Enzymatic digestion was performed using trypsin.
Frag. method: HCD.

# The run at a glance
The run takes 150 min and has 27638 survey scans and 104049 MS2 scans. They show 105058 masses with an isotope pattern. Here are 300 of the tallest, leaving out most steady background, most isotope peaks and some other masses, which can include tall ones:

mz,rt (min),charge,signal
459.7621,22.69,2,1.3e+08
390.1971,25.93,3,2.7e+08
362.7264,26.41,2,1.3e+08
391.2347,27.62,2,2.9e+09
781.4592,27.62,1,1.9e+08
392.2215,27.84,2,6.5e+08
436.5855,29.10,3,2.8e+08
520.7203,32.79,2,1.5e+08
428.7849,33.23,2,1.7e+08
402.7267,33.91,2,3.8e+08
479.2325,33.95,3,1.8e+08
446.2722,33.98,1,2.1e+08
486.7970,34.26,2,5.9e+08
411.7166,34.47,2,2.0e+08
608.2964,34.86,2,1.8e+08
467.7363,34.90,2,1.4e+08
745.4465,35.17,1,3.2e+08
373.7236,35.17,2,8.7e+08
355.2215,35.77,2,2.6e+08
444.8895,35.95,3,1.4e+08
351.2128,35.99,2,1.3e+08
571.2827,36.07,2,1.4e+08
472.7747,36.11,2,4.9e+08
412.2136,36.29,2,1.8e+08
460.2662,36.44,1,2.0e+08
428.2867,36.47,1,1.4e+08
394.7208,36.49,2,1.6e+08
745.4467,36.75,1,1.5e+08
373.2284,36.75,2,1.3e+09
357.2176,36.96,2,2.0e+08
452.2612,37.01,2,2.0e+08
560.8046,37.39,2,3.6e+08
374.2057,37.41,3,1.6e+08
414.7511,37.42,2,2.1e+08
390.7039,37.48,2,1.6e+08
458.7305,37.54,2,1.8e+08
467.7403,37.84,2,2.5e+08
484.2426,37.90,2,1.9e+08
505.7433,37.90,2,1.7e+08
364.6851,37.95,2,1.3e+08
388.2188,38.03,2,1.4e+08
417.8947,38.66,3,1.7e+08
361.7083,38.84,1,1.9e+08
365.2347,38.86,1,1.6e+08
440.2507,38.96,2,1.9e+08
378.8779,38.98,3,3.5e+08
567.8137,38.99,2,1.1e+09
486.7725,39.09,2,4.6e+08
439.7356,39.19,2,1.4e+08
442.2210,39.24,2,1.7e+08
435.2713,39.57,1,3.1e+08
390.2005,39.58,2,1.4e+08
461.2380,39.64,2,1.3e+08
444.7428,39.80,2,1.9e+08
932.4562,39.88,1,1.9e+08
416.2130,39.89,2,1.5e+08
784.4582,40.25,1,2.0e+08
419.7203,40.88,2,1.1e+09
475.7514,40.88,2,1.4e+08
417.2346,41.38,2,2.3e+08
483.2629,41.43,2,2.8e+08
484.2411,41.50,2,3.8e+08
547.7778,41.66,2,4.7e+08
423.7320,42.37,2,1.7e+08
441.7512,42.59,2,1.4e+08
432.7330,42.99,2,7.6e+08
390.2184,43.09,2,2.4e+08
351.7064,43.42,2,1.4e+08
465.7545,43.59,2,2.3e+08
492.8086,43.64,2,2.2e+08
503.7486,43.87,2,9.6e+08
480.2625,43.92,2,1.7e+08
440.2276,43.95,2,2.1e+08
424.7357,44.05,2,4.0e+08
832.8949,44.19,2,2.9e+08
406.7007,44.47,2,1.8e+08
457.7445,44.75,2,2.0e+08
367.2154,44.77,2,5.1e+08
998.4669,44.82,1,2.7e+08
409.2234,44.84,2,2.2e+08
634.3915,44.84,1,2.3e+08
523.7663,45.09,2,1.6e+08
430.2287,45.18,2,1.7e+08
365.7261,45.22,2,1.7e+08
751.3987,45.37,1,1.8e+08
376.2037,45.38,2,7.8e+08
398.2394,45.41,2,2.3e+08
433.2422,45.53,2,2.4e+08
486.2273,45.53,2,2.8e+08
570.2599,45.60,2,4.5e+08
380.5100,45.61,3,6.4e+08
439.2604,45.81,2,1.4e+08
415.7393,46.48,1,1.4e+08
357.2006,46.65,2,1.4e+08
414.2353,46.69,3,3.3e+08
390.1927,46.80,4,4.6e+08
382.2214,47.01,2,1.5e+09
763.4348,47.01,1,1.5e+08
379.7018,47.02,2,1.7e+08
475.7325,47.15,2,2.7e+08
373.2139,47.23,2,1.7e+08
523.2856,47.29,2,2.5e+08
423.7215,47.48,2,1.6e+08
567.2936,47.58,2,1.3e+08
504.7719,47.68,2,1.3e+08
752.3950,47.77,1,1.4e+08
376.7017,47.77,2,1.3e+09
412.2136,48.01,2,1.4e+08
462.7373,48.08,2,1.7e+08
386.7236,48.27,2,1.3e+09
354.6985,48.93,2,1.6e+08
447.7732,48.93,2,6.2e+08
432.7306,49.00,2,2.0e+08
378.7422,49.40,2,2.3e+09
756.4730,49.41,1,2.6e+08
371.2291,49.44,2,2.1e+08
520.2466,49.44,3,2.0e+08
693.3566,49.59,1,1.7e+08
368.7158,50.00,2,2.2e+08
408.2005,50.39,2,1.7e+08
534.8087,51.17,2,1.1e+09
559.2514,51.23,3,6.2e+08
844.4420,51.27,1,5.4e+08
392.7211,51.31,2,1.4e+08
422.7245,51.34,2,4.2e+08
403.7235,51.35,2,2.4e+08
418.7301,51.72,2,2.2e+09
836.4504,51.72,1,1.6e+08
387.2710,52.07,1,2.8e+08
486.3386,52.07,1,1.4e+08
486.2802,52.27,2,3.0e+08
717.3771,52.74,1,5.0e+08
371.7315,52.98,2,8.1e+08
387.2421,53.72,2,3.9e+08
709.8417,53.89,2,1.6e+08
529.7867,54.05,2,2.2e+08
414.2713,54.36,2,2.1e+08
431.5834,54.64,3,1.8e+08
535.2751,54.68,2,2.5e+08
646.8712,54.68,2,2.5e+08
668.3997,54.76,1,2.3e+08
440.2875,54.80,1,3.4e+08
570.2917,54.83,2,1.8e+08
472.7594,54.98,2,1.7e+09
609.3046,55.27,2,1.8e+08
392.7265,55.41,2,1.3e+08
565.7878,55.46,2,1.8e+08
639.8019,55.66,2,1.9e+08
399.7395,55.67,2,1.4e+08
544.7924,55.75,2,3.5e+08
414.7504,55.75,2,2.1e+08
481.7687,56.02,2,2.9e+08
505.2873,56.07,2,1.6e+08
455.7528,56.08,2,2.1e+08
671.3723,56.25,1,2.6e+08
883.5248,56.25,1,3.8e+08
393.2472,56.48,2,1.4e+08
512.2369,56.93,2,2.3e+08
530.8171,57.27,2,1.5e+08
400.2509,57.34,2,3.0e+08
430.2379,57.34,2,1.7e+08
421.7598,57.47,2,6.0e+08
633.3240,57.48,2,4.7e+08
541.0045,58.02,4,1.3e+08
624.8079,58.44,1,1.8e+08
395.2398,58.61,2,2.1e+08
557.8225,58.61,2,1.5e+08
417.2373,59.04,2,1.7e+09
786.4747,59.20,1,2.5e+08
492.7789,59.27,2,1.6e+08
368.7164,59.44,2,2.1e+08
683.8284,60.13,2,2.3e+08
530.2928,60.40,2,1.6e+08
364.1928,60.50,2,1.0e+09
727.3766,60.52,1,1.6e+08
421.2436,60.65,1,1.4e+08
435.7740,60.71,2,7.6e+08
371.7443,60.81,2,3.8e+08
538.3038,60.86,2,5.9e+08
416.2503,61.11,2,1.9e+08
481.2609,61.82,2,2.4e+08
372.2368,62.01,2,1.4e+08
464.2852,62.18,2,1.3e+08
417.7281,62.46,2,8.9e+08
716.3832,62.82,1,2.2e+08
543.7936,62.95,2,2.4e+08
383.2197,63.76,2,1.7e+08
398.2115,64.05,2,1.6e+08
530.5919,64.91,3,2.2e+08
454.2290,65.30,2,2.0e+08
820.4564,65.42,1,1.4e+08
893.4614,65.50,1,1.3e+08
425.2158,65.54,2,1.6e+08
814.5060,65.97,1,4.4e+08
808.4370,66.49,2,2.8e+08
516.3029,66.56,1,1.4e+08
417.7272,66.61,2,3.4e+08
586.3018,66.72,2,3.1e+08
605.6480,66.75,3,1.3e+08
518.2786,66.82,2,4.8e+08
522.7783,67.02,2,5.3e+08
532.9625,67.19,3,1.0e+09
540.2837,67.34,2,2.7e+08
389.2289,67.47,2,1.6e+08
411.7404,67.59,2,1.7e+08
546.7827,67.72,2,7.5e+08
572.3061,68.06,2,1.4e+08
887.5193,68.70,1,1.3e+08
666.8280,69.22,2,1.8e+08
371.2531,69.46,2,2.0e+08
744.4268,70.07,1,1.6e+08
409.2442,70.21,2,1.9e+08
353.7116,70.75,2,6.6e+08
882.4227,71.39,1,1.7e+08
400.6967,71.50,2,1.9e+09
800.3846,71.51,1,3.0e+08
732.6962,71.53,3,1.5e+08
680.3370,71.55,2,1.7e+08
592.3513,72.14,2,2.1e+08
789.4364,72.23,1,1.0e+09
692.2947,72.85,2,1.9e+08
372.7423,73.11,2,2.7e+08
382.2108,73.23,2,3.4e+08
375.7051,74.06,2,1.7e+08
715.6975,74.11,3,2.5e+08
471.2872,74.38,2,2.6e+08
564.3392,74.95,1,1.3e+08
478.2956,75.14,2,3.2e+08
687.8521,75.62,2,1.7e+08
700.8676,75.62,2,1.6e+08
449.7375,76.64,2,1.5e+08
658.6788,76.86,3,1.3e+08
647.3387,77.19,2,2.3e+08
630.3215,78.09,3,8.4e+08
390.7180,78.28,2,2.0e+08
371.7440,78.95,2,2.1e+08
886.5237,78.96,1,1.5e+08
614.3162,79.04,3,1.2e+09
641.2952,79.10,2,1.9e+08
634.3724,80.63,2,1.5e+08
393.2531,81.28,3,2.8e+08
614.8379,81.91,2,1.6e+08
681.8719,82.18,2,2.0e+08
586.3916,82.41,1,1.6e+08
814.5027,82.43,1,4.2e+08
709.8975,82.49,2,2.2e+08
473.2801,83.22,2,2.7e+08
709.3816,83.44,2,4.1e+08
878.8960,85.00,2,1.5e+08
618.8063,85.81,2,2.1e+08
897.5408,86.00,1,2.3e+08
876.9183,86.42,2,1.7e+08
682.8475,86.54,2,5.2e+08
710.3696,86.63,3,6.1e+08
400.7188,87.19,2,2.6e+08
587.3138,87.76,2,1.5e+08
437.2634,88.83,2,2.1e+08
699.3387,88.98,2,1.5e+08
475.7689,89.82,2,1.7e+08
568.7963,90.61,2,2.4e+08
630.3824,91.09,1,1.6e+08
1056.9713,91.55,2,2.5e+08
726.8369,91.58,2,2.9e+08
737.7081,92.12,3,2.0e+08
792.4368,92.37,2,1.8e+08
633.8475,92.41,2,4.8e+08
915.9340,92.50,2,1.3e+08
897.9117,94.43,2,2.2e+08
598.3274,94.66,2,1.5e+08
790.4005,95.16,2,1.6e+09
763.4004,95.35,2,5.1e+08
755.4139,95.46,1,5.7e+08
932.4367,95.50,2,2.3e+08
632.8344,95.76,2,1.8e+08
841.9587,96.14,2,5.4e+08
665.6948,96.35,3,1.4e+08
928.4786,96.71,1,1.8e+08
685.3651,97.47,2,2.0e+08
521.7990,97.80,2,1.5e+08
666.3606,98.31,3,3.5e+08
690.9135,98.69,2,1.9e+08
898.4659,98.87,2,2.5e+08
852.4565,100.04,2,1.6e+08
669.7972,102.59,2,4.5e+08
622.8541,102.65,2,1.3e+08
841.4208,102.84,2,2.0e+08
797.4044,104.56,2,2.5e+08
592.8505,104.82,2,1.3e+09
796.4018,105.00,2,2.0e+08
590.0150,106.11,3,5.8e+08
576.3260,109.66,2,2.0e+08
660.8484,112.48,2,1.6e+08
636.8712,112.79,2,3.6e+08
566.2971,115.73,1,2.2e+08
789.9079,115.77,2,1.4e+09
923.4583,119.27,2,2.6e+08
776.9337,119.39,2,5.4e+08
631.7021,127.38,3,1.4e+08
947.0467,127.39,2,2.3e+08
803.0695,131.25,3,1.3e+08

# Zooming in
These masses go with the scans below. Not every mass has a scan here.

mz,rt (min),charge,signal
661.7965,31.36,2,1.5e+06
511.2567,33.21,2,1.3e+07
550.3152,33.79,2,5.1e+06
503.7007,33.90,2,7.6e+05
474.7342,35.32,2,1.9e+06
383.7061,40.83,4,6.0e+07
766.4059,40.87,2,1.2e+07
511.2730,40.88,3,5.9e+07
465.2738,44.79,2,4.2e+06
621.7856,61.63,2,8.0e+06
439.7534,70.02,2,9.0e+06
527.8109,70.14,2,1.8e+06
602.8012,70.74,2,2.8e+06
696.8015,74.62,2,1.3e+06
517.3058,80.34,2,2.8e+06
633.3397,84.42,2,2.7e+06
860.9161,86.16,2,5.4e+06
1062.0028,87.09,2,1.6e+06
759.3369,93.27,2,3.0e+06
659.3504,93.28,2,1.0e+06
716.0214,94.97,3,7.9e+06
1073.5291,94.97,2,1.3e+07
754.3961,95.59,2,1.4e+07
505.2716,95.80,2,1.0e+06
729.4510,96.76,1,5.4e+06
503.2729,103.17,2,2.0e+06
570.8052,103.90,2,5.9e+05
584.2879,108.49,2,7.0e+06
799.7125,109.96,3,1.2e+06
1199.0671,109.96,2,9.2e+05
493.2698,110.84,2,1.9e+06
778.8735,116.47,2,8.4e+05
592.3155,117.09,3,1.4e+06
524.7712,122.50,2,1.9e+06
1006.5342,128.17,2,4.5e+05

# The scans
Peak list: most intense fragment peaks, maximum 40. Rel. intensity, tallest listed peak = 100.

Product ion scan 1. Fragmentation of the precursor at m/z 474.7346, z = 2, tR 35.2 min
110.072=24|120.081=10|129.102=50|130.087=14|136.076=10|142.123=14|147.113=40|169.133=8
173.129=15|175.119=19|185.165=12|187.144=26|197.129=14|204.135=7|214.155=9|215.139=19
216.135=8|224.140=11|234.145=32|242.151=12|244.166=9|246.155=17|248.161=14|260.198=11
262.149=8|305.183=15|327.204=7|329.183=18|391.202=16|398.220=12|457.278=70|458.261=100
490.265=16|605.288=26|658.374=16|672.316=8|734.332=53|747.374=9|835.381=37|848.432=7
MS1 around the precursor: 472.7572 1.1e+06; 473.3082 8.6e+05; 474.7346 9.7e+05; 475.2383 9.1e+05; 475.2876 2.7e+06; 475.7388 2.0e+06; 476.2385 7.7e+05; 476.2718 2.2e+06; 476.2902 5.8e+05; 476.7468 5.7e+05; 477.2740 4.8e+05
Best match: LTEDEVSR (prob. 99%)
Explained peaks: 175.119 = y1 | 187.144 = a2 | 197.129 = b2-H2O | 215.139 = b2 | 262.149 = y2 | 490.265 = y4 | 605.288 = y5 | 734.332 = y6 | 835.381 = y7

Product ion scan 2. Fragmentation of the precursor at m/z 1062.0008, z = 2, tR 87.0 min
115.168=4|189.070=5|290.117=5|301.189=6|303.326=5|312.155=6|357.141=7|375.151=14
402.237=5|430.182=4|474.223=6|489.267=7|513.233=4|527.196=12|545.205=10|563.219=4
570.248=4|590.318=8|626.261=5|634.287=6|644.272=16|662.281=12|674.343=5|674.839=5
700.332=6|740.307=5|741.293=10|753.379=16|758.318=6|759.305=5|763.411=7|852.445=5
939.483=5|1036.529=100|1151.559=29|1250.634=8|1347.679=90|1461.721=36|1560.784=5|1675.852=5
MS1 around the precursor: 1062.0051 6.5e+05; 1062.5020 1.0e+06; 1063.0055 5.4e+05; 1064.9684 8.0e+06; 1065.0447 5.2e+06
Best match: GMTGTDVNPVDPSVYTSTGPK (prob. 99%)
Explained peaks: 189.070 = b2 | 290.117 = b3 | 301.189 = y3 | 312.155 = int(PVD) | 375.151 = int(TGTD) | 402.237 = y4 | 430.182 = b5-H2O | 489.267 = y5 | 545.205 = b6-H2O | 563.219 = b6 | 590.318 = y6 | 634.287 = a7 | 644.272 = b7-H2O | 662.281 = b7 | 674.343 = y13²⁺ | 674.839 = y13²⁺+i | 753.379 = y7 | 758.318 = b8-H2O | 759.305 = b8-NH3 | 852.445 = y8 | 939.483 = y9 | 1036.529 = y10 | 1151.559 = y11 | 1250.634 = y12 | 1347.679 = y13 | 1461.721 = y14 | 1560.784 = y15

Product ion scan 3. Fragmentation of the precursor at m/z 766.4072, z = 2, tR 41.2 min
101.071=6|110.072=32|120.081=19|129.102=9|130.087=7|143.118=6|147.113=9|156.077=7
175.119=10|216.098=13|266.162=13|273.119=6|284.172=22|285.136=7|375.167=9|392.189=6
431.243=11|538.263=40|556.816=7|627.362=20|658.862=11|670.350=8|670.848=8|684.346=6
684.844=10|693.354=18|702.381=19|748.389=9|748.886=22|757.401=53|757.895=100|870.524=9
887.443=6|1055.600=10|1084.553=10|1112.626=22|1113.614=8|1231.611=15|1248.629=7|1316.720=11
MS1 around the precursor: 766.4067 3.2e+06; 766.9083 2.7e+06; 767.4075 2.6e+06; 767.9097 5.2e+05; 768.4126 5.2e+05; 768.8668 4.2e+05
Best match: QSGFGGQTK[+14.0157]PVFHK (prob. 90%)
Explained peaks: 101.071 = a1 | 110.072 = immonium H | 120.081 = immonium F | 129.102 = y1-H2O | 130.087 = y1-NH3 | 147.113 = y1 | 216.098 = b2 | 266.162 = y2-H2O | 273.119 = b3 | 284.172 = y2 | 285.136 = int(FH) | 431.243 = y3 | 556.816 = y10²⁺ | 627.362 = y5 | 658.862 = y12²⁺ | 684.346 = b13-H2O²⁺ | 684.844 = b13-NH3²⁺ | 693.354 = b13²⁺ | 702.381 = y13²⁺ | 757.401 = precursor-H2O²⁺ | 757.895 = precursor-NH3²⁺ | 870.524 = y7 | 887.443 = b9-H2O | 1055.600 = y9 | 1084.553 = b11-NH3 | 1112.626 = y10 | 1231.611 = b12-NH3 | 1248.629 = b12 | 1316.720 = y12

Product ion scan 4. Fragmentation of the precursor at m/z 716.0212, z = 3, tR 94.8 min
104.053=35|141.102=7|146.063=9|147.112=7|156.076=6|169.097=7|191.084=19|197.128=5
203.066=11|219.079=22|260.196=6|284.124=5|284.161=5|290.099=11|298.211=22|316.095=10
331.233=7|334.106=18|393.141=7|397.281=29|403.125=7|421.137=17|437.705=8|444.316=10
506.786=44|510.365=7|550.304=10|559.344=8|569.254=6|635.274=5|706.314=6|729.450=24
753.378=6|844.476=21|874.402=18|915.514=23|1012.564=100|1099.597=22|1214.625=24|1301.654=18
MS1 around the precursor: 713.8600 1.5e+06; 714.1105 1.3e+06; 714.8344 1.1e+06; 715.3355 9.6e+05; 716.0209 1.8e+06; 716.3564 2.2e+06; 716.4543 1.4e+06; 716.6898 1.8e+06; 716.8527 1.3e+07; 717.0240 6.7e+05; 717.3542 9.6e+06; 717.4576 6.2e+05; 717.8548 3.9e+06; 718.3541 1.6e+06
Best match: VTTLTPVIC[+57.0215]ESAPAAAASYSH (prob. 60%)
Explained peaks: 156.076 = y1 | 284.161 = b3-H2O | 437.705 = y9²⁺ | 635.274 = y6 | 706.314 = y7 | 874.402 = y9

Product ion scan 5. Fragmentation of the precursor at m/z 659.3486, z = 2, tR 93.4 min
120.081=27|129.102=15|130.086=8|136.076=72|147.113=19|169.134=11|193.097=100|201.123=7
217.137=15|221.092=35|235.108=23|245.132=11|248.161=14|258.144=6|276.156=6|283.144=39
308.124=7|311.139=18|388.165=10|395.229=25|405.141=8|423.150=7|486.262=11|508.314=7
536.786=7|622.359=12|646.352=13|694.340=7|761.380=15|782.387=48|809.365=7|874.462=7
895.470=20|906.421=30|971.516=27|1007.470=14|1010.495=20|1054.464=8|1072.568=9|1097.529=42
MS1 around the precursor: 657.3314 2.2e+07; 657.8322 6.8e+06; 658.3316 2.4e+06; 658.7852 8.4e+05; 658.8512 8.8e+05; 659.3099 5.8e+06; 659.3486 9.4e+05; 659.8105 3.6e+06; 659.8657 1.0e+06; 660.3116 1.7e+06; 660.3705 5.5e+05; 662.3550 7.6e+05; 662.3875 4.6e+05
Best match: unknown
A peptide near this m/z would explain some peaks: GYSDIC[+57.0215]NIFTK/2 at m/z 659.31, with 147.113 = y1 | 221.092 = b2 | 248.161 = y2 | 308.124 = b3 | 395.229 = y3 | 423.150 = b4 | 508.314 = y4 | 622.359 = y5 | 782.387 = y6 | 895.470 = y7 | 1010.495 = y8 | 1097.529 = y9

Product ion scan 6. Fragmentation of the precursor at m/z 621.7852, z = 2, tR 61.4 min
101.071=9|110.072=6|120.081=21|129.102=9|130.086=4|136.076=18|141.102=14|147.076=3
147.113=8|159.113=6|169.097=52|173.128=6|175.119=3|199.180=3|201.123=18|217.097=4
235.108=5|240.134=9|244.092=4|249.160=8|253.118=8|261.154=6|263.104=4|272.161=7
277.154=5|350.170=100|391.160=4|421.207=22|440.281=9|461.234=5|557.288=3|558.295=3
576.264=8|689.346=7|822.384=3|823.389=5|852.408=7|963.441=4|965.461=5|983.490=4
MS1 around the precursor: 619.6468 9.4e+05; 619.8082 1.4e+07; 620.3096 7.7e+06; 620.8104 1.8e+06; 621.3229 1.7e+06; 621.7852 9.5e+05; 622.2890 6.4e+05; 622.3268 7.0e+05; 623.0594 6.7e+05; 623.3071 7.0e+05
Best match: FDQYLDAENK (prob. 99%)
Explained peaks: 101.071 = immonium Q | 120.081 = immonium F | 129.102 = y1-H2O | 130.086 = y1-NH3 | 136.076 = immonium Y | 147.113 = y1 | 235.108 = a2 | 261.154 = y2 | 263.104 = b2 | 391.160 = b3 | 461.234 = y4 | 576.264 = y5 | 689.346 = y6 | 852.408 = y7 | 963.441 = y8-NH3

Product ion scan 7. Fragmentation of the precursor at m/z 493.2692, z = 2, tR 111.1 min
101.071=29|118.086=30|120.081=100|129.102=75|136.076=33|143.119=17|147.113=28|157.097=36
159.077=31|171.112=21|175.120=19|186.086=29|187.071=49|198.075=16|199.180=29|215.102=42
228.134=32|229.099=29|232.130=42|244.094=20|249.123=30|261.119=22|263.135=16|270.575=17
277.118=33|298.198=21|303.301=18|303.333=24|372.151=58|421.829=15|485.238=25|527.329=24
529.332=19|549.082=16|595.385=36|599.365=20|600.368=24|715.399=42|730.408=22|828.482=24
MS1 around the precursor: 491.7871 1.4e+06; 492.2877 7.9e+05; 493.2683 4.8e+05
Best match: DAGQIVGLNV (prob. 99%)
Explained peaks: 101.071 = immonium Q | 118.086 = y1 | 159.077 = a2 | 187.071 = b2 | 215.102 = y2-NH3 | 232.130 = y2 | 244.094 = b3 | 372.151 = b4 | 485.238 = b5

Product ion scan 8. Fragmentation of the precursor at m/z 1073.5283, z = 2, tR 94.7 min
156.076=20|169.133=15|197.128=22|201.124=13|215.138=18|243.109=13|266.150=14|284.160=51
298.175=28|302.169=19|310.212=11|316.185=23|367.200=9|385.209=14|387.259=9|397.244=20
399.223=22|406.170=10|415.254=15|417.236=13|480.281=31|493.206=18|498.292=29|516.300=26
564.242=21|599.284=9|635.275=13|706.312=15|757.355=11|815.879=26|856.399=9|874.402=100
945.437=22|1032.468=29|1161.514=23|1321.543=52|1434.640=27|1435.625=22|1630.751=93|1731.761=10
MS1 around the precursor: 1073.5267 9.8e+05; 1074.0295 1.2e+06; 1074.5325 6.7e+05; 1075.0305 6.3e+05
Best match: VTTLTPVIC[+57.0215]ESAPAAAASYSH (prob. 99%)
Explained peaks: 156.076 = y1 | 169.133 = int(PV-CO) | 197.128 = int(PV) | 201.124 = b2 | 215.138 = int(TL) | 243.109 = y2 | 284.160 = b3-H2O | 298.175 = int(TPV) | 302.169 = b3 | 310.212 = int(PVI) | 316.185 = int(TTL) | 387.259 = a4 | 397.244 = b4-H2O | 406.170 = y3 | 415.254 = b4 | 417.236 = int(TTLT) | 493.206 = y4 | 498.292 = b5-H2O | 516.300 = b5 | 564.242 = y5 | 599.284 = int(PVIC[+57.0215]E) | 635.275 = y6 | 706.312 = y7 | 815.879 = y16²⁺ | 856.399 = y9-H2O | 874.402 = y9 | 945.437 = y10 | 1032.468 = y11 | 1161.514 = y12 | 1321.543 = y13 | 1434.640 = y14 | 1630.751 = y16

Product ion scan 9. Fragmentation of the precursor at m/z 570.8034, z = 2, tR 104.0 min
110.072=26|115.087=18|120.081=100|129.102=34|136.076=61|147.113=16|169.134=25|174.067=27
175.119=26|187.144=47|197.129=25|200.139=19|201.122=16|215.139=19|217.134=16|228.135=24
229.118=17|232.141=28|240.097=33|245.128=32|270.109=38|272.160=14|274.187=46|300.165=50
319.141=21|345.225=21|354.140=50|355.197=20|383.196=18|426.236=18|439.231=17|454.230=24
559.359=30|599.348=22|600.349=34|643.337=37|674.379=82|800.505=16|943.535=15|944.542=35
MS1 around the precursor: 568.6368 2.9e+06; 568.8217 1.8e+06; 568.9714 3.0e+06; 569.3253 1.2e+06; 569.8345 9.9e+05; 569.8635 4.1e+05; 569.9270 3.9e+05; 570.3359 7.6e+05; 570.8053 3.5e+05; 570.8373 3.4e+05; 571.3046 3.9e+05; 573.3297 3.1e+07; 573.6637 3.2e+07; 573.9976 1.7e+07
Best match: [-17.0265]-QQNIDTLLGR (prob. 99%)
Explained peaks: 175.119 = y1 | 232.141 = y2 | 240.097 = b2 | 345.225 = y3 | 354.140 = b3 | 559.359 = y5 | 674.379 = y6

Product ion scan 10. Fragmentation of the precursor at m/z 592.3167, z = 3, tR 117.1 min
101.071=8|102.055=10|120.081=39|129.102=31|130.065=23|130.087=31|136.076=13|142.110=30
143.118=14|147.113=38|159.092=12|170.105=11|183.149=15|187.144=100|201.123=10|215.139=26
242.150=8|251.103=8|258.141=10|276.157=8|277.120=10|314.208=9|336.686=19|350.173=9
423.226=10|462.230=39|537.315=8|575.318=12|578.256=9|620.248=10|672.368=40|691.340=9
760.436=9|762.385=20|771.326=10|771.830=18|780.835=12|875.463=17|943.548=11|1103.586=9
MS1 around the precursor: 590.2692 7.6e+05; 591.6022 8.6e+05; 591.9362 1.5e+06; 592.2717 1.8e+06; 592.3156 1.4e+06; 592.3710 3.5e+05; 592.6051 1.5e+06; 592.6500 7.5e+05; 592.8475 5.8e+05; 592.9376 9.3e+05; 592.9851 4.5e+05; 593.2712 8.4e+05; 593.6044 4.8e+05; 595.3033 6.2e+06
Best match: DDLPHIAILDPITGER (prob. 90%)
Explained peaks: 102.055 = immonium E | 336.686 = y6²⁺ | 462.230 = y4 | 575.318 = y5 | 578.256 = b5 | 672.368 = y6 | 691.340 = b6 | 762.385 = b7 | 875.463 = b8 | 1103.586 = b10

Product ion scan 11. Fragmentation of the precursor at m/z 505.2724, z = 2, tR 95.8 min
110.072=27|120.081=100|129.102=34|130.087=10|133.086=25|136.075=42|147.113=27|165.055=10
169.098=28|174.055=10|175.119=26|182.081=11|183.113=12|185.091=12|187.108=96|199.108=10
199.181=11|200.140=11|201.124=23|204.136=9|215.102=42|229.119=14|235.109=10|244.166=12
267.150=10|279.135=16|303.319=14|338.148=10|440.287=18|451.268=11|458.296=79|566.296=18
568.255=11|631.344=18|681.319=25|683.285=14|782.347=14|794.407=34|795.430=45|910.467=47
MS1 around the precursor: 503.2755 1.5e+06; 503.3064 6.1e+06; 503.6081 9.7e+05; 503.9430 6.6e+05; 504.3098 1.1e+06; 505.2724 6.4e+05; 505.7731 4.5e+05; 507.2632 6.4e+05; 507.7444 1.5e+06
Best match: VDFW[+3.9949]PTLK (prob. 90%)
Explained peaks: 120.081 = immonium F | 129.102 = y1-H2O | 130.087 = y1-NH3 | 147.113 = y1 | 187.108 = a2 | 199.108 = int(PT) | 215.102 = b2 | 338.148 = int(FW[+3.9949]) | 440.287 = y4-H2O | 458.296 = y4 | 631.344 = y5-NH3 | 795.430 = y6 | 910.467 = y7

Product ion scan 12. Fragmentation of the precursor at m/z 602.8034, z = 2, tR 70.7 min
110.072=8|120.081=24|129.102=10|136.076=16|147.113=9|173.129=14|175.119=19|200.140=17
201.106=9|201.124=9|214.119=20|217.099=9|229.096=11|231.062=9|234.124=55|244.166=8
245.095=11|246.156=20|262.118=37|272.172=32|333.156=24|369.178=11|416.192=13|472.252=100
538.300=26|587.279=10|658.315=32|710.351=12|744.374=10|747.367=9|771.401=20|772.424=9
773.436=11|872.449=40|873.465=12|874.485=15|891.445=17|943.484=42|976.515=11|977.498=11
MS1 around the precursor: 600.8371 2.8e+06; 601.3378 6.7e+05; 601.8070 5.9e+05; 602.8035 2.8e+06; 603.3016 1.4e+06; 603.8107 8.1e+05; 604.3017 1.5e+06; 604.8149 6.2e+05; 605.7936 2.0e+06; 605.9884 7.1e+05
Best match: NFATIADPEAR (prob. 99%)
Explained peaks: 120.081 = immonium F | 175.119 = y1 | 234.124 = a2 | 245.095 = b2-NH3 | 246.156 = y2 | 262.118 = b2 | 333.156 = b3 | 416.192 = b4-H2O | 472.252 = y4 | 587.279 = y5 | 658.315 = y6 | 771.401 = y7 | 872.449 = y8 | 943.484 = y9

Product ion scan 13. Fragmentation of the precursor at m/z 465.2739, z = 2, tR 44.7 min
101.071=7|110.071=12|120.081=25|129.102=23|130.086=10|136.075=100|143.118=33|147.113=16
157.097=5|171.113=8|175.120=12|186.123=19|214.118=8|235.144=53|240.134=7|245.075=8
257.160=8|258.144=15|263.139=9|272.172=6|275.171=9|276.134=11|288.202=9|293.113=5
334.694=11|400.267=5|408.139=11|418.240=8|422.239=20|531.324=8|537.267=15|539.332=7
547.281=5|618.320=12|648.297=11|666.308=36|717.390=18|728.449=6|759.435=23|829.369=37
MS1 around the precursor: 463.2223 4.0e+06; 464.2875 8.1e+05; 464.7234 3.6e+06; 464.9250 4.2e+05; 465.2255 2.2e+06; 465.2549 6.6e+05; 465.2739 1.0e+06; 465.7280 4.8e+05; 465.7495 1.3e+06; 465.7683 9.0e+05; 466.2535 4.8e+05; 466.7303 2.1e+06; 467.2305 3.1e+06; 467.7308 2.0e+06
Best match: AVGTNVQLK (prob. 65%); else AVGTNVLQK (prob. 20%)
These differ by one swap of neighbours.
Explained peaks for the first candidate: 101.071 = immonium Q | 129.102 = y1-H2O | 130.086 = y1-NH3 | 143.118 = a2 | 147.113 = y1 | 171.113 = b2 | 759.435 = y7

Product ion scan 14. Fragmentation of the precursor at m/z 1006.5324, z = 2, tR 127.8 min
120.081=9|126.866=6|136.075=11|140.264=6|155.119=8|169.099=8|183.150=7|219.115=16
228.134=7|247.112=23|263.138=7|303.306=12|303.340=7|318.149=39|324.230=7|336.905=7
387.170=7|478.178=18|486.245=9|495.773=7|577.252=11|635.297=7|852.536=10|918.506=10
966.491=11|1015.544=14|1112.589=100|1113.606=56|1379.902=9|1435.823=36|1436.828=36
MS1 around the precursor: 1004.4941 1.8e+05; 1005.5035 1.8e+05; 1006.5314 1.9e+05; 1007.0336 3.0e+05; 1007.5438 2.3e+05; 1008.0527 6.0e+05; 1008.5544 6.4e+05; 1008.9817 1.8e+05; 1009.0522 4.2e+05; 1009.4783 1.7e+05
Best match: M[+15.9949]VAC[+57.0215]VPLLPPPEDVAFLK (prob. 90%)
Explained peaks: 120.081 = immonium F | 219.115 = a2 | 247.112 = b2 | 318.149 = b3 | 324.230 = int(PLL) | 478.178 = b4 | 577.252 = b5 | 918.506 = y8 | 1015.544 = y9 | 1112.589 = y10 | 1435.823 = y13 | 1436.828 = y13+i

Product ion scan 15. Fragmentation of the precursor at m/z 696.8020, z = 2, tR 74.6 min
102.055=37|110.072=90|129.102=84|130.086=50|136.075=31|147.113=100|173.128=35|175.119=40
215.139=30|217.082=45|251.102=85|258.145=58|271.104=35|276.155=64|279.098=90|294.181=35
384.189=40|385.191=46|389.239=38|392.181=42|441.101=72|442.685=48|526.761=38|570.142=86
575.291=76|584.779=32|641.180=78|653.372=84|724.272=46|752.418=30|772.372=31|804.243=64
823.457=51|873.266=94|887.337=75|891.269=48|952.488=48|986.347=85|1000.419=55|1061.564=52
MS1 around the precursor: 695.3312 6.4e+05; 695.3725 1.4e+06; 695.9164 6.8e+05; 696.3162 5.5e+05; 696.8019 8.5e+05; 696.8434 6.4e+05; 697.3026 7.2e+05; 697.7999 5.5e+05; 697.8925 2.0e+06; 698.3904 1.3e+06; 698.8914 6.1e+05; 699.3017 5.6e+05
Best match: C[+39.9949]C[+57.0215]HEAYSIIEK (prob. 70%)
Explained peaks: 102.055 = immonium E | 110.072 = immonium H | 129.102 = y1-H2O | 130.086 = y1-NH3 | 136.075 = immonium Y | 147.113 = y1 | 251.102 = int(YS) | 258.145 = y2-H2O | 276.155 = y2 | 389.239 = y3 | 441.101 = b3 | 570.142 = b4 | 641.180 = b5 | 752.418 = y6 | 804.243 = b6 | 823.457 = y7 | 873.266 = b7-H2O | 891.269 = b7 | 952.488 = y8 | 986.347 = b8-H2O

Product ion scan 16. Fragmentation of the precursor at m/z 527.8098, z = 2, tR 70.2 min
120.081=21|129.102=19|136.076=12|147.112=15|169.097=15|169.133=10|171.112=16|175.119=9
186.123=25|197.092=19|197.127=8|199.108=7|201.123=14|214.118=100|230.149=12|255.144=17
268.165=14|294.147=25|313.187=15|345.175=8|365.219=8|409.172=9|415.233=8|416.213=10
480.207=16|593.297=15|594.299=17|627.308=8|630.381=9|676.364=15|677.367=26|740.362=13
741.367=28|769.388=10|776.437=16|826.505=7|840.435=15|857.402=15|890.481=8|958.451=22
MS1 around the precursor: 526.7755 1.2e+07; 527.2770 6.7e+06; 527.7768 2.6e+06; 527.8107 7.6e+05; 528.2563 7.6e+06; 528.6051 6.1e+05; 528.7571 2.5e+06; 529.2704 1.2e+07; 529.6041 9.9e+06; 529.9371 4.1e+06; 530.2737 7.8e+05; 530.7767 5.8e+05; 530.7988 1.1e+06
Best match: VEPVVVIDGK (prob. 70%)
Explained peaks: 129.102 = y1-H2O | 147.112 = y1 | 186.123 = y2-H2O | 201.123 = a2 | 630.381 = y6 | 826.505 = y8 | 890.481 = b9-H2O

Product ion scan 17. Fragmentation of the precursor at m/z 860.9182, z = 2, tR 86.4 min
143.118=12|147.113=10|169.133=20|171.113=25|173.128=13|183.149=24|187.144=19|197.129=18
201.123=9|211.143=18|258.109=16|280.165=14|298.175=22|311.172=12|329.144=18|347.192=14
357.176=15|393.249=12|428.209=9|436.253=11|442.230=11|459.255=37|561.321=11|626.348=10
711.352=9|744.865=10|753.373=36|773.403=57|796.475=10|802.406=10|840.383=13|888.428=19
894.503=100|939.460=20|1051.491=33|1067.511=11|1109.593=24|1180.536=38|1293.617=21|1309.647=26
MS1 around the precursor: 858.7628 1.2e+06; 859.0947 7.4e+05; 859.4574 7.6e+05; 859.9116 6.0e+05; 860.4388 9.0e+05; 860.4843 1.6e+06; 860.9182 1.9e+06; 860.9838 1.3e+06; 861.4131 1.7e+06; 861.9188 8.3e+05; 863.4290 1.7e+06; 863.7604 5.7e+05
Best match: VAADALEYDPDTIAEK (prob. 99%)
Explained peaks: 143.118 = a2 | 147.113 = y1 | 171.113 = b2 | 258.109 = int(AAD) | 329.144 = int(AADA) | 347.192 = y3 | 357.176 = b4 | 428.209 = b5 | 561.321 = y5 | 773.403 = y7 | 888.428 = y8 | 1051.491 = y9 | 1180.536 = y10 | 1293.617 = y11

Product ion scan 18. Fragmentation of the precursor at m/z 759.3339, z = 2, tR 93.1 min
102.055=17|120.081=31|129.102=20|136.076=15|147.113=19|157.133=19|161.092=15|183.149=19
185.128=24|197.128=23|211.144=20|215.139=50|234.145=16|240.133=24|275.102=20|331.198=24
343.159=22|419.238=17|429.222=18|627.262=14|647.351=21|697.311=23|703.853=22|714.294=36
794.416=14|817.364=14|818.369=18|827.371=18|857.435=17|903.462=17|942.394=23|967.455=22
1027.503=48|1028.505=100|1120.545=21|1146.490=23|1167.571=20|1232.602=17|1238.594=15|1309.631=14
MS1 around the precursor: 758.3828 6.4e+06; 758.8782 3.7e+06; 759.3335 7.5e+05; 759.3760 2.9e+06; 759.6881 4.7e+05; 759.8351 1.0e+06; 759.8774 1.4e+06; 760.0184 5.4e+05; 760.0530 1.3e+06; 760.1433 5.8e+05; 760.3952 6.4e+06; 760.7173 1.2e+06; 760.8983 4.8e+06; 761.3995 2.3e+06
Best match: ELEGFDISYDDSK (prob. 99%)
Explained peaks: 102.055 = a1 | 120.081 = immonium F | 129.102 = y1-H2O | 136.076 = immonium Y | 147.113 = y1 | 215.139 = a2 | 234.145 = y2 | 627.262 = y5 | 714.294 = y6 | 827.371 = y7 | 1146.490 = y10

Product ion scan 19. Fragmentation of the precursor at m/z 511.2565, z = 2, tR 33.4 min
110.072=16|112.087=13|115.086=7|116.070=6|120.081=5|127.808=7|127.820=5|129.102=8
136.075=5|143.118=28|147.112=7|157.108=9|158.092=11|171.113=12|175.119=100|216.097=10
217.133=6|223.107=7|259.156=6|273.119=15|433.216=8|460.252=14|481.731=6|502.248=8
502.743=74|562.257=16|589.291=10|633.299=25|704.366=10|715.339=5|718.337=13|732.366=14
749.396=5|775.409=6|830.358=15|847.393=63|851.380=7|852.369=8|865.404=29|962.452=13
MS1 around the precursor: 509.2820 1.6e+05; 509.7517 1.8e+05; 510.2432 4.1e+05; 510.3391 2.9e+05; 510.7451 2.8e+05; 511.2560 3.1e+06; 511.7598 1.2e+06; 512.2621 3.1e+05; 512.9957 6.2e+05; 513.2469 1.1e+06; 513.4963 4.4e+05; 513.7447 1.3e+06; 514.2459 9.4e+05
Best match: RFEEAVDR (prob. 99%)
Explained peaks: 112.087 = immonium R-NH3 | 120.081 = immonium F | 143.118 = int(AV-CO) | 157.108 = y1-H2O | 158.092 = y1-NH3 | 171.113 = int(AV) | 175.119 = y1 | 273.119 = y2-NH3 | 433.216 = b3 | 460.252 = y4 | 502.248 = precursor-H2O²⁺ | 502.743 = precursor-NH3²⁺ | 562.257 = b4 | 589.291 = y5 | 633.299 = b5 | 715.339 = b6-NH3 | 718.337 = y6 | 732.366 = b6 | 830.358 = b7-NH3 | 847.393 = b7 | 865.404 = y7

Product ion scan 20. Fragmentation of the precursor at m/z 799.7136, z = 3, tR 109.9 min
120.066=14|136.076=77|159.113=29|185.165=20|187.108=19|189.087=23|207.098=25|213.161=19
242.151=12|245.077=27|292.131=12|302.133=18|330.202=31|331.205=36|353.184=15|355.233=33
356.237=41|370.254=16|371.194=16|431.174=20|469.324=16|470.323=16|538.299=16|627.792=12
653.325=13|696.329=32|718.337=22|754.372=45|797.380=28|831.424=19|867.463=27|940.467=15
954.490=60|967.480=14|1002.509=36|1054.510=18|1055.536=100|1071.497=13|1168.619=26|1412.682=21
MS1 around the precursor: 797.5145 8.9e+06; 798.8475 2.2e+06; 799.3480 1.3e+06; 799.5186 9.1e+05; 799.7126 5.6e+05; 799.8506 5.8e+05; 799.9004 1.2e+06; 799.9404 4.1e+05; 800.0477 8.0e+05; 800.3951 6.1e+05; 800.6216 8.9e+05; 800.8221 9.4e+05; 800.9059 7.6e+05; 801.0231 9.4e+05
Best match: PGILESDDLMNSASGLTGGYGQSK (prob. 90%)
Explained peaks: 136.076 = immonium Y | 696.329 = y7 | 797.380 = y8 | 940.467 = b9 | 967.480 = y10 | 1054.510 = y11 | 1071.497 = b10

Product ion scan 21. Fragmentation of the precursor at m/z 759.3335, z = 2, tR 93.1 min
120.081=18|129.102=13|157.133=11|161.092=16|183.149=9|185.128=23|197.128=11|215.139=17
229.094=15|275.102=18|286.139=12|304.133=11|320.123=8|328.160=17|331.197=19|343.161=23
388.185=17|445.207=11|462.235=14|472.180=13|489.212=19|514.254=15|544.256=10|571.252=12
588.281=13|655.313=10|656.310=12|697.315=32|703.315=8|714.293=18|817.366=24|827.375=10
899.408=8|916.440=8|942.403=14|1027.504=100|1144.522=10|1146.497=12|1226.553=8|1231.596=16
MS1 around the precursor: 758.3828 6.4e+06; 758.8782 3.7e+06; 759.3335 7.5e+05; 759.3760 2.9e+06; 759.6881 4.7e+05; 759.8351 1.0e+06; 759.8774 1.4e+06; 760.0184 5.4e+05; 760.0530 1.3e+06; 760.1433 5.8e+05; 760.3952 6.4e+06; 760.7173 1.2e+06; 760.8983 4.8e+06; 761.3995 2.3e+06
The same precursor as scan 18 and at about the same time. The peaks in common include scan 18's y6, y7 and y10.
Best match: ELEGFDISYDDSK (prob. 90%)
Explained peaks: 120.081 = immonium F | 129.102 = y1-H2O | 215.139 = a2 | 714.293 = y6 | 827.375 = y7 | 942.403 = y8 | 1146.497 = y10

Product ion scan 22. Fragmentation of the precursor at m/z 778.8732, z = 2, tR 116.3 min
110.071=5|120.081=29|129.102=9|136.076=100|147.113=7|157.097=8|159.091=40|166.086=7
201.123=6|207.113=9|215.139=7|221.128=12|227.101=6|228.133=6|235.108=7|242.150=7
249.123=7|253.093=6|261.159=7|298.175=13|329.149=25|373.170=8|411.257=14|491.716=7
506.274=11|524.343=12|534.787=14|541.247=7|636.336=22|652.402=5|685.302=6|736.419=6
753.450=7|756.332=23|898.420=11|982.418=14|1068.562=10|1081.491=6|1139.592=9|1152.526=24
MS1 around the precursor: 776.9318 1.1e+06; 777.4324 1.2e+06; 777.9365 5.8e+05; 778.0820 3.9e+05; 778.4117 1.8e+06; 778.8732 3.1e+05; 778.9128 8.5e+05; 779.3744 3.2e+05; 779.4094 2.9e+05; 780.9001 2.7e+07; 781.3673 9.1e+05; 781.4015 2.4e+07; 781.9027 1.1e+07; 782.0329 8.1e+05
Best match: DHVEGFAPEVAWVT (prob. 80%)
Explained peaks: 110.071 = immonium H | 120.081 = immonium F | 159.091 = immonium W | 201.123 = y2-H2O | 253.093 = b2 | 491.716 = b9²⁺ | 541.247 = b10²⁺ | 685.302 = b6 | 756.332 = b7 | 982.418 = b9 | 1081.491 = b10 | 1152.526 = b11

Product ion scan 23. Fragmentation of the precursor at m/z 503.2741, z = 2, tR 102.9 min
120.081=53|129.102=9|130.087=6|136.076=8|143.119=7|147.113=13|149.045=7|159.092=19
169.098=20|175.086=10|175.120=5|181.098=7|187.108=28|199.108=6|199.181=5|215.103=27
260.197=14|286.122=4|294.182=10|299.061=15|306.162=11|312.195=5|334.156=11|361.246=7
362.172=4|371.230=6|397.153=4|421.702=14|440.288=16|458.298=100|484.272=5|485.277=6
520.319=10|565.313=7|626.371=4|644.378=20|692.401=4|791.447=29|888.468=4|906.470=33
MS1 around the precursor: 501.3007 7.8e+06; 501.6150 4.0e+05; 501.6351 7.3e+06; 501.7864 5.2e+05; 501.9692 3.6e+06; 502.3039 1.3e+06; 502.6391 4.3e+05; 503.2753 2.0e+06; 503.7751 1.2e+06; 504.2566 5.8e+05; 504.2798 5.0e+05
Compared with scan 11, the neutral mass is about 4.00 Da lighter. Shared peaks include that scan's b2, y1 and y4. Moved by the same mass: that scan's y6 to 791.447, y7 to 906.470.
Best match: VDFWPTLK (prob. 99%)
Explained peaks: 120.081 = immonium F | 129.102 = y1-H2O | 130.087 = y1-NH3 | 147.113 = y1 | 159.092 = immonium W | 181.098 = int(PT-H2O) | 187.108 = a2 | 199.108 = int(PT) | 215.103 = b2 | 260.197 = y2 | 294.182 = int(PTL-H2O) | 306.162 = int(FW-CO) | 312.195 = int(PTL) | 334.156 = int(FW) | 361.246 = y3 | 362.172 = b3 | 440.288 = y4-H2O | 458.298 = y4 | 626.371 = y5-H2O | 644.378 = y5 | 791.447 = y6 | 888.468 = y7-H2O | 906.470 = y7

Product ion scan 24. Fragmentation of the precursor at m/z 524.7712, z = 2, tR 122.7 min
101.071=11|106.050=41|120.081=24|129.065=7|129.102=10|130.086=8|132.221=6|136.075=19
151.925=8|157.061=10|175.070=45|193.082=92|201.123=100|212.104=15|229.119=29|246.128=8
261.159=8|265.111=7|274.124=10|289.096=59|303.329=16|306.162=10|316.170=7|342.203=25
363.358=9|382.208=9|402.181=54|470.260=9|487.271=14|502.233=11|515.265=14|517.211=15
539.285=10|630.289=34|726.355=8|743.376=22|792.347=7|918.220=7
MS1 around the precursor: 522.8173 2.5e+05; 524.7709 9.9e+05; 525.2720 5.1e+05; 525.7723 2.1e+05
Best match: DIIC[+57.0215]QIISS (prob. 99%)
Explained peaks: 101.071 = immonium Q | 106.050 = y1 | 175.070 = y2-H2O | 193.082 = y2 | 201.123 = a2 | 229.119 = b2 | 246.128 = int(IC[+57.0215]-CO) | 274.124 = int(IC[+57.0215]) | 289.096 = int(C[+57.0215]Q) | 306.162 = y3 | 342.203 = b3 | 402.181 = int(IC[+57.0215]Q) | 502.233 = b4 | 515.265 = int(IIC[+57.0215]Q) | 630.289 = b5 | 726.355 = b6-NH3 | 743.376 = b6

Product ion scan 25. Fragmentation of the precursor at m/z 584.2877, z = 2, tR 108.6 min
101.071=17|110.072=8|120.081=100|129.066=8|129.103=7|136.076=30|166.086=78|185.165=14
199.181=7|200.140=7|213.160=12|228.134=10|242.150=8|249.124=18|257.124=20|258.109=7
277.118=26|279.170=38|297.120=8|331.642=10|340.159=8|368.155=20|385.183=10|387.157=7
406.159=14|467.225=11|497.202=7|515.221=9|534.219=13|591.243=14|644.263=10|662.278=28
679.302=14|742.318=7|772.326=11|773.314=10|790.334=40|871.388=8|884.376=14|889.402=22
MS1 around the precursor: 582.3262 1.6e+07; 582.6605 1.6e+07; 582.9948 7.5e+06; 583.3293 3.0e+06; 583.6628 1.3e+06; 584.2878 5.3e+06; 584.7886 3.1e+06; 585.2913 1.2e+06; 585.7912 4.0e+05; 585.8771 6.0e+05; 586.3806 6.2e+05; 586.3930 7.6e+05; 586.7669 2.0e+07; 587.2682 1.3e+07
Best match: FEEQGAQVLF (prob. 99%)
Explained peaks: 101.071 = immonium Q | 120.081 = immonium F | 129.066 = int(GA) | 166.086 = y1 | 185.165 = int(VL-CO) | 200.140 = int(QV-CO) | 213.160 = int(VL) | 228.134 = int(QV) | 249.124 = a2 | 257.124 = int(QGA) | 258.109 = int(EQ) | 277.118 = b2 | 279.170 = y2 | 385.183 = int(QGAQ) | 406.159 = b3 | 534.219 = b4 | 591.243 = b5 | 644.263 = b6-H2O | 662.278 = b6 | 772.326 = b7-H2O | 773.314 = b7-NH3 | 790.334 = b7 | 871.388 = b8-H2O | 889.402 = b8

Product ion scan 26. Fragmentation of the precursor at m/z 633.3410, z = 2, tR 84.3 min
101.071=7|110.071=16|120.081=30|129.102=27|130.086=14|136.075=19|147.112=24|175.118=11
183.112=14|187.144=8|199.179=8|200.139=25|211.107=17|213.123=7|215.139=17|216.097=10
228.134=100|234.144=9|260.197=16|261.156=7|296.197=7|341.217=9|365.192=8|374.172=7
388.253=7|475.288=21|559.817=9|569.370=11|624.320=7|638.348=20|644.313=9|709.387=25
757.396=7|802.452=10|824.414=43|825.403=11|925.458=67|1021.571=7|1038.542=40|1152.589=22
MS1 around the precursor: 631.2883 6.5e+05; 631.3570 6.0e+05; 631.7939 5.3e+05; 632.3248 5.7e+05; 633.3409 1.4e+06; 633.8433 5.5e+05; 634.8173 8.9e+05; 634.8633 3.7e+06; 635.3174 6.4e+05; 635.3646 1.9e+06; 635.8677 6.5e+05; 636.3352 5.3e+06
Best match: INLTDAYSQIK (prob. 99%)
Explained peaks: 101.071 = immonium Q | 129.102 = y1-H2O | 130.086 = y1-NH3 | 136.075 = immonium Y | 147.112 = y1 | 187.144 = int(LT-CO) | 200.139 = a2 | 211.107 = b2-NH3 | 215.139 = int(LT) | 216.097 = int(SQ) | 228.134 = b2 | 260.197 = y2 | 341.217 = b3 | 388.253 = y3 | 475.288 = y4 | 638.348 = y5 | 709.387 = y6 | 824.414 = y7 | 925.458 = y8 | 1038.542 = y9 | 1152.589 = y10

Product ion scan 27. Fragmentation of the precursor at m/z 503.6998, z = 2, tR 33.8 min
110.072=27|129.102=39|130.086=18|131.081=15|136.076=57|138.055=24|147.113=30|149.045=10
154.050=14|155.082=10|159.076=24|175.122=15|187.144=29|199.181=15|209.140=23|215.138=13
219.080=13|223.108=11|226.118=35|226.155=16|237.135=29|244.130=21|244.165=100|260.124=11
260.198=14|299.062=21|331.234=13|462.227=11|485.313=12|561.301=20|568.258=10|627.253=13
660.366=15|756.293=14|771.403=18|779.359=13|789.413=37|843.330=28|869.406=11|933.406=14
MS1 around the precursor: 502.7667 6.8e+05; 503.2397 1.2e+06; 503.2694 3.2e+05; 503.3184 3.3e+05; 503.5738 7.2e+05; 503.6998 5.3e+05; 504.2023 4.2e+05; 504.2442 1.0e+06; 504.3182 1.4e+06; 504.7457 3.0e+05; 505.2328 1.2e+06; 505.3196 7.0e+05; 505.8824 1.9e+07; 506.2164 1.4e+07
Best match: YSEEC[+57.0215]YR (prob. 99%)
Explained peaks: 136.076 = immonium Y | 175.122 = y1 | 223.108 = a2 | 627.253 = y4 | 756.293 = y5 | 843.330 = y6
Another precursor seems to contribute: AM[+15.9949]EVVASER/2 at m/z 504.24, with 219.080 = b2 | 462.227 = y4 | 561.301 = y5 | 660.366 = y6 | 789.413 = y7

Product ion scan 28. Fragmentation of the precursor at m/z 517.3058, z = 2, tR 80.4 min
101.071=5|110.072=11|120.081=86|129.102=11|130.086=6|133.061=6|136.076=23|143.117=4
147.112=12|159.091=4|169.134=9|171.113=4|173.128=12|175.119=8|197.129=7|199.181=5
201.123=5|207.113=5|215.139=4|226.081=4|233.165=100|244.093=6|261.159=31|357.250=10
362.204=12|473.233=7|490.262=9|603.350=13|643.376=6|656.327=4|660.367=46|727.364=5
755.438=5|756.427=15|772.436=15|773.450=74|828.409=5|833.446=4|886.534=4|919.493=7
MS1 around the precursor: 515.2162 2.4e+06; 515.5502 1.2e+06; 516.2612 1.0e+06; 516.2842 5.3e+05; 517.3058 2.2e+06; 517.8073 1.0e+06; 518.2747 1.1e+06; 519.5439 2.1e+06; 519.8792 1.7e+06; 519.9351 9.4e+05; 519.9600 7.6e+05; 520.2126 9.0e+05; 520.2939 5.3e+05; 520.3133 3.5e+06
Best match: FIIGLQNTK (prob. 99%)
Explained peaks: 101.071 = immonium Q | 120.081 = immonium F | 129.102 = y1-H2O | 130.086 = y1-NH3 | 143.117 = int(IG-CO) | 147.112 = y1 | 171.113 = int(IG) | 233.165 = a2 | 261.159 = b2 | 362.204 = y3 | 473.233 = y4-NH3 | 490.262 = y4 | 603.350 = y5 | 660.367 = y6 | 755.438 = y7-H2O | 756.427 = y7-NH3 | 773.450 = y7 | 886.534 = y8

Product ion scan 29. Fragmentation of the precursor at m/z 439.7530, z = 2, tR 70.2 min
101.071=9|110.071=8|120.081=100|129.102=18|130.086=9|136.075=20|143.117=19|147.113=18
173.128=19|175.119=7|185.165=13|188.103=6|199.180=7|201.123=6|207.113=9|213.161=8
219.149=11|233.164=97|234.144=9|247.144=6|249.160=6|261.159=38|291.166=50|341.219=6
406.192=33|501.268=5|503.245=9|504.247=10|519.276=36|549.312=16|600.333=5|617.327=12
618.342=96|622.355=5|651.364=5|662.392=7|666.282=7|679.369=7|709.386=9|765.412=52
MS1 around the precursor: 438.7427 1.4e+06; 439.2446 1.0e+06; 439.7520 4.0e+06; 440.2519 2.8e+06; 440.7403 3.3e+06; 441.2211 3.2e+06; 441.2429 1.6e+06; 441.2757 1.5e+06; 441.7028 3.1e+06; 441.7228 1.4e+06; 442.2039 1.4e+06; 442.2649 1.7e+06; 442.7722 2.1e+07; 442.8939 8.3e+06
Best match: IFVIDGSK (prob. 90%); else LFVIDGSK (prob. 10%)
These differ only by I and L, which have the same mass.
Explained peaks for the first candidate: 120.081 = immonium F | 129.102 = y1-H2O | 130.086 = y1-NH3 | 147.113 = y1 | 185.165 = int(VI-CO) | 213.161 = int(VI) | 219.149 = int(FV-CO) | 233.164 = a2 | 234.144 = y2 | 247.144 = int(FV) | 261.159 = b2 | 291.166 = y3 | 406.192 = y4 | 501.268 = y5-H2O | 519.276 = y5 | 600.333 = y6-H2O | 618.342 = y6 | 765.412 = y7

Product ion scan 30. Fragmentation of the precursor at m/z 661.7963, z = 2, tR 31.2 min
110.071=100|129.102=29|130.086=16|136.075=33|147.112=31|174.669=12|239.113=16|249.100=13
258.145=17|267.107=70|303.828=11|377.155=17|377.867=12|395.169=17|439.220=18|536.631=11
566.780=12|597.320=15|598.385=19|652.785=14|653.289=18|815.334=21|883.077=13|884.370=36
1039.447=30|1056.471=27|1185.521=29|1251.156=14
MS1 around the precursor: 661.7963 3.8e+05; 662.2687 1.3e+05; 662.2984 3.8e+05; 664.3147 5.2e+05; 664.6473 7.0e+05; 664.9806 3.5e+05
Best match: HEQLSSSDYEK (prob. 99%)
Explained peaks: 110.071 = immonium H | 129.102 = y1-H2O | 130.086 = y1-NH3 | 136.075 = immonium Y | 147.112 = y1 | 239.113 = a2 | 249.100 = b2-H2O | 258.145 = y2-H2O | 267.107 = b2 | 377.155 = b3-H2O | 395.169 = b3 | 439.220 = y3 | 652.785 = precursor-H2O²⁺ | 653.289 = precursor-NH3²⁺ | 815.334 = y7 | 884.370 = b8 | 1039.447 = y9-NH3 | 1056.471 = y9 | 1185.521 = y10

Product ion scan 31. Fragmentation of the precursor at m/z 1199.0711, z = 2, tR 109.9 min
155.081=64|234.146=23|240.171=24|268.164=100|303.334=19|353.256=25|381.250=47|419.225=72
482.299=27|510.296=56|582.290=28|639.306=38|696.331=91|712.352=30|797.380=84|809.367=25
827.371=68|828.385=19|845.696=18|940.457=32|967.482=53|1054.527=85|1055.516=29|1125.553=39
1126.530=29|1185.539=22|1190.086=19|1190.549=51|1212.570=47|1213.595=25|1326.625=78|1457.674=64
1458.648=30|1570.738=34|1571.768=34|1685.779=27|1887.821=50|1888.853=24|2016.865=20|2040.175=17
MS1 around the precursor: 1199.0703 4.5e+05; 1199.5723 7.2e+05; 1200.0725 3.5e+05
Same neutral mass as scan 20, in a different charge state and at about the same time. Recurring here: that scan's b9, y7, y8, y10 and y11.
Best match: PGILESDDLMNSASGLTGGYGQSK (prob. 98%)
Explained peaks: 155.081 = b2 | 234.146 = y2 | 240.171 = a3 | 268.164 = b3 | 353.256 = a4 | 381.250 = b4 | 419.225 = y4 | 482.299 = a5 | 510.296 = b5 | 582.290 = y5 | 639.306 = y6 | 696.331 = y7 | 712.352 = b7 | 797.380 = y8 | 809.367 = b8-H2O | 827.371 = b8 | 940.457 = b9 | 967.482 = y10 | 1054.527 = y11 | 1125.553 = y12 | 1185.539 = b11 | 1190.549 = precursor-NH3²⁺ | 1212.570 = y13 | 1326.625 = y14 | 1457.674 = y15 | 1570.738 = y16 | 1685.779 = y17 | 1887.821 = y19 | 2016.865 = y20

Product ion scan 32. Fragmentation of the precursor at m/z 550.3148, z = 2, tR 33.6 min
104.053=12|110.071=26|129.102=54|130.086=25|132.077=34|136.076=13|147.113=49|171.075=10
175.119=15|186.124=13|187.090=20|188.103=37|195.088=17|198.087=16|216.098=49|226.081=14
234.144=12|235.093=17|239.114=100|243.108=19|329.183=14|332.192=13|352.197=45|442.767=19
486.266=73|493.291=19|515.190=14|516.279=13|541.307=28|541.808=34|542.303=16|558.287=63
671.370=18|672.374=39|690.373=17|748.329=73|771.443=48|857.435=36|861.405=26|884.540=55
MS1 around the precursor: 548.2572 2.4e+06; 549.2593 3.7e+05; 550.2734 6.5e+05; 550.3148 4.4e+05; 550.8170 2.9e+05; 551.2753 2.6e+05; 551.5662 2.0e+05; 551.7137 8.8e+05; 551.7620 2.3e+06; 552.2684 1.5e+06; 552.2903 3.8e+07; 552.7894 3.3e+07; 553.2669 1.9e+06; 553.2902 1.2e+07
Best match: NTLVRPNGTK (prob. 99%)
Explained peaks: 129.102 = y1-H2O | 130.086 = y1-NH3 | 147.113 = y1 | 188.103 = a2 | 198.087 = b2-H2O | 216.098 = b2 | 329.183 = b3 | 442.767 = y8²⁺ | 493.291 = y9²⁺ | 516.279 = y5 | 541.307 = precursor-H2O²⁺ | 541.808 = precursor-NH3²⁺ | 672.374 = y6 | 771.443 = y7 | 884.540 = y8

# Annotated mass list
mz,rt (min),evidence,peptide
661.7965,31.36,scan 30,HEQLSSSDYEK
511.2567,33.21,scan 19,RFEEAVDR
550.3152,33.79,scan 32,NTLVRPNGTK
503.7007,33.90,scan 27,YSEEC[+57.0215]YR
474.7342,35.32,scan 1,LTEDEVSR
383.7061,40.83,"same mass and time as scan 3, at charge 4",QSGFGGQTK[+14.0157]PVFHK
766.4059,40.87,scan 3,QSGFGGQTK[+14.0157]PVFHK
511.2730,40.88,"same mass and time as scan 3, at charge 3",QSGFGGQTK[+14.0157]PVFHK
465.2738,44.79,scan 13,AVGTNVQLK (uncertain)
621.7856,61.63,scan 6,FDQYLDAENK
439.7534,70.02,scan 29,IFVIDGSK
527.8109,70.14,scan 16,VEPVVVIDGK (uncertain)
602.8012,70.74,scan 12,NFATIADPEAR
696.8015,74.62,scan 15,C[+39.9949]C[+57.0215]HEAYSIIEK (uncertain)
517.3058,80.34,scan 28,FIIGLQNTK
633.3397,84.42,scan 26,INLTDAYSQIK
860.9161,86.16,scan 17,VAADALEYDPDTIAEK
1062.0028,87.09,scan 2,GMTGTDVNPVDPSVYTSTGPK
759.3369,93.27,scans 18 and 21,ELEGFDISYDDSK
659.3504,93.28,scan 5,no label
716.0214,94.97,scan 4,VTTLTPVIC[+57.0215]ESAPAAAASYSH (uncertain)
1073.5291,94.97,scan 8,VTTLTPVIC[+57.0215]ESAPAAAASYSH
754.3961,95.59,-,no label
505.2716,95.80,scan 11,VDFW[+3.9949]PTLK
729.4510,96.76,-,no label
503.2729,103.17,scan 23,VDFWPTLK
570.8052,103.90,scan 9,[-17.0265]-QQNIDTLLGR
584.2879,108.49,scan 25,FEEQGAQVLF
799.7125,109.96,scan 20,PGILESDDLMNSASGLTGGYGQSK
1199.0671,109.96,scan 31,PGILESDDLMNSASGLTGGYGQSK
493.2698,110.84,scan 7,DAGQIVGLNV
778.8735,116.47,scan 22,DHVEGFAPEVAWVT (uncertain)
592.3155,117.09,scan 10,DDLPHIAILDPITGER
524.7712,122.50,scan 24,DIIC[+57.0215]QIISS
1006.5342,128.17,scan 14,M[+15.9949]VAC[+57.0215]VPLLPPPEDVAFLK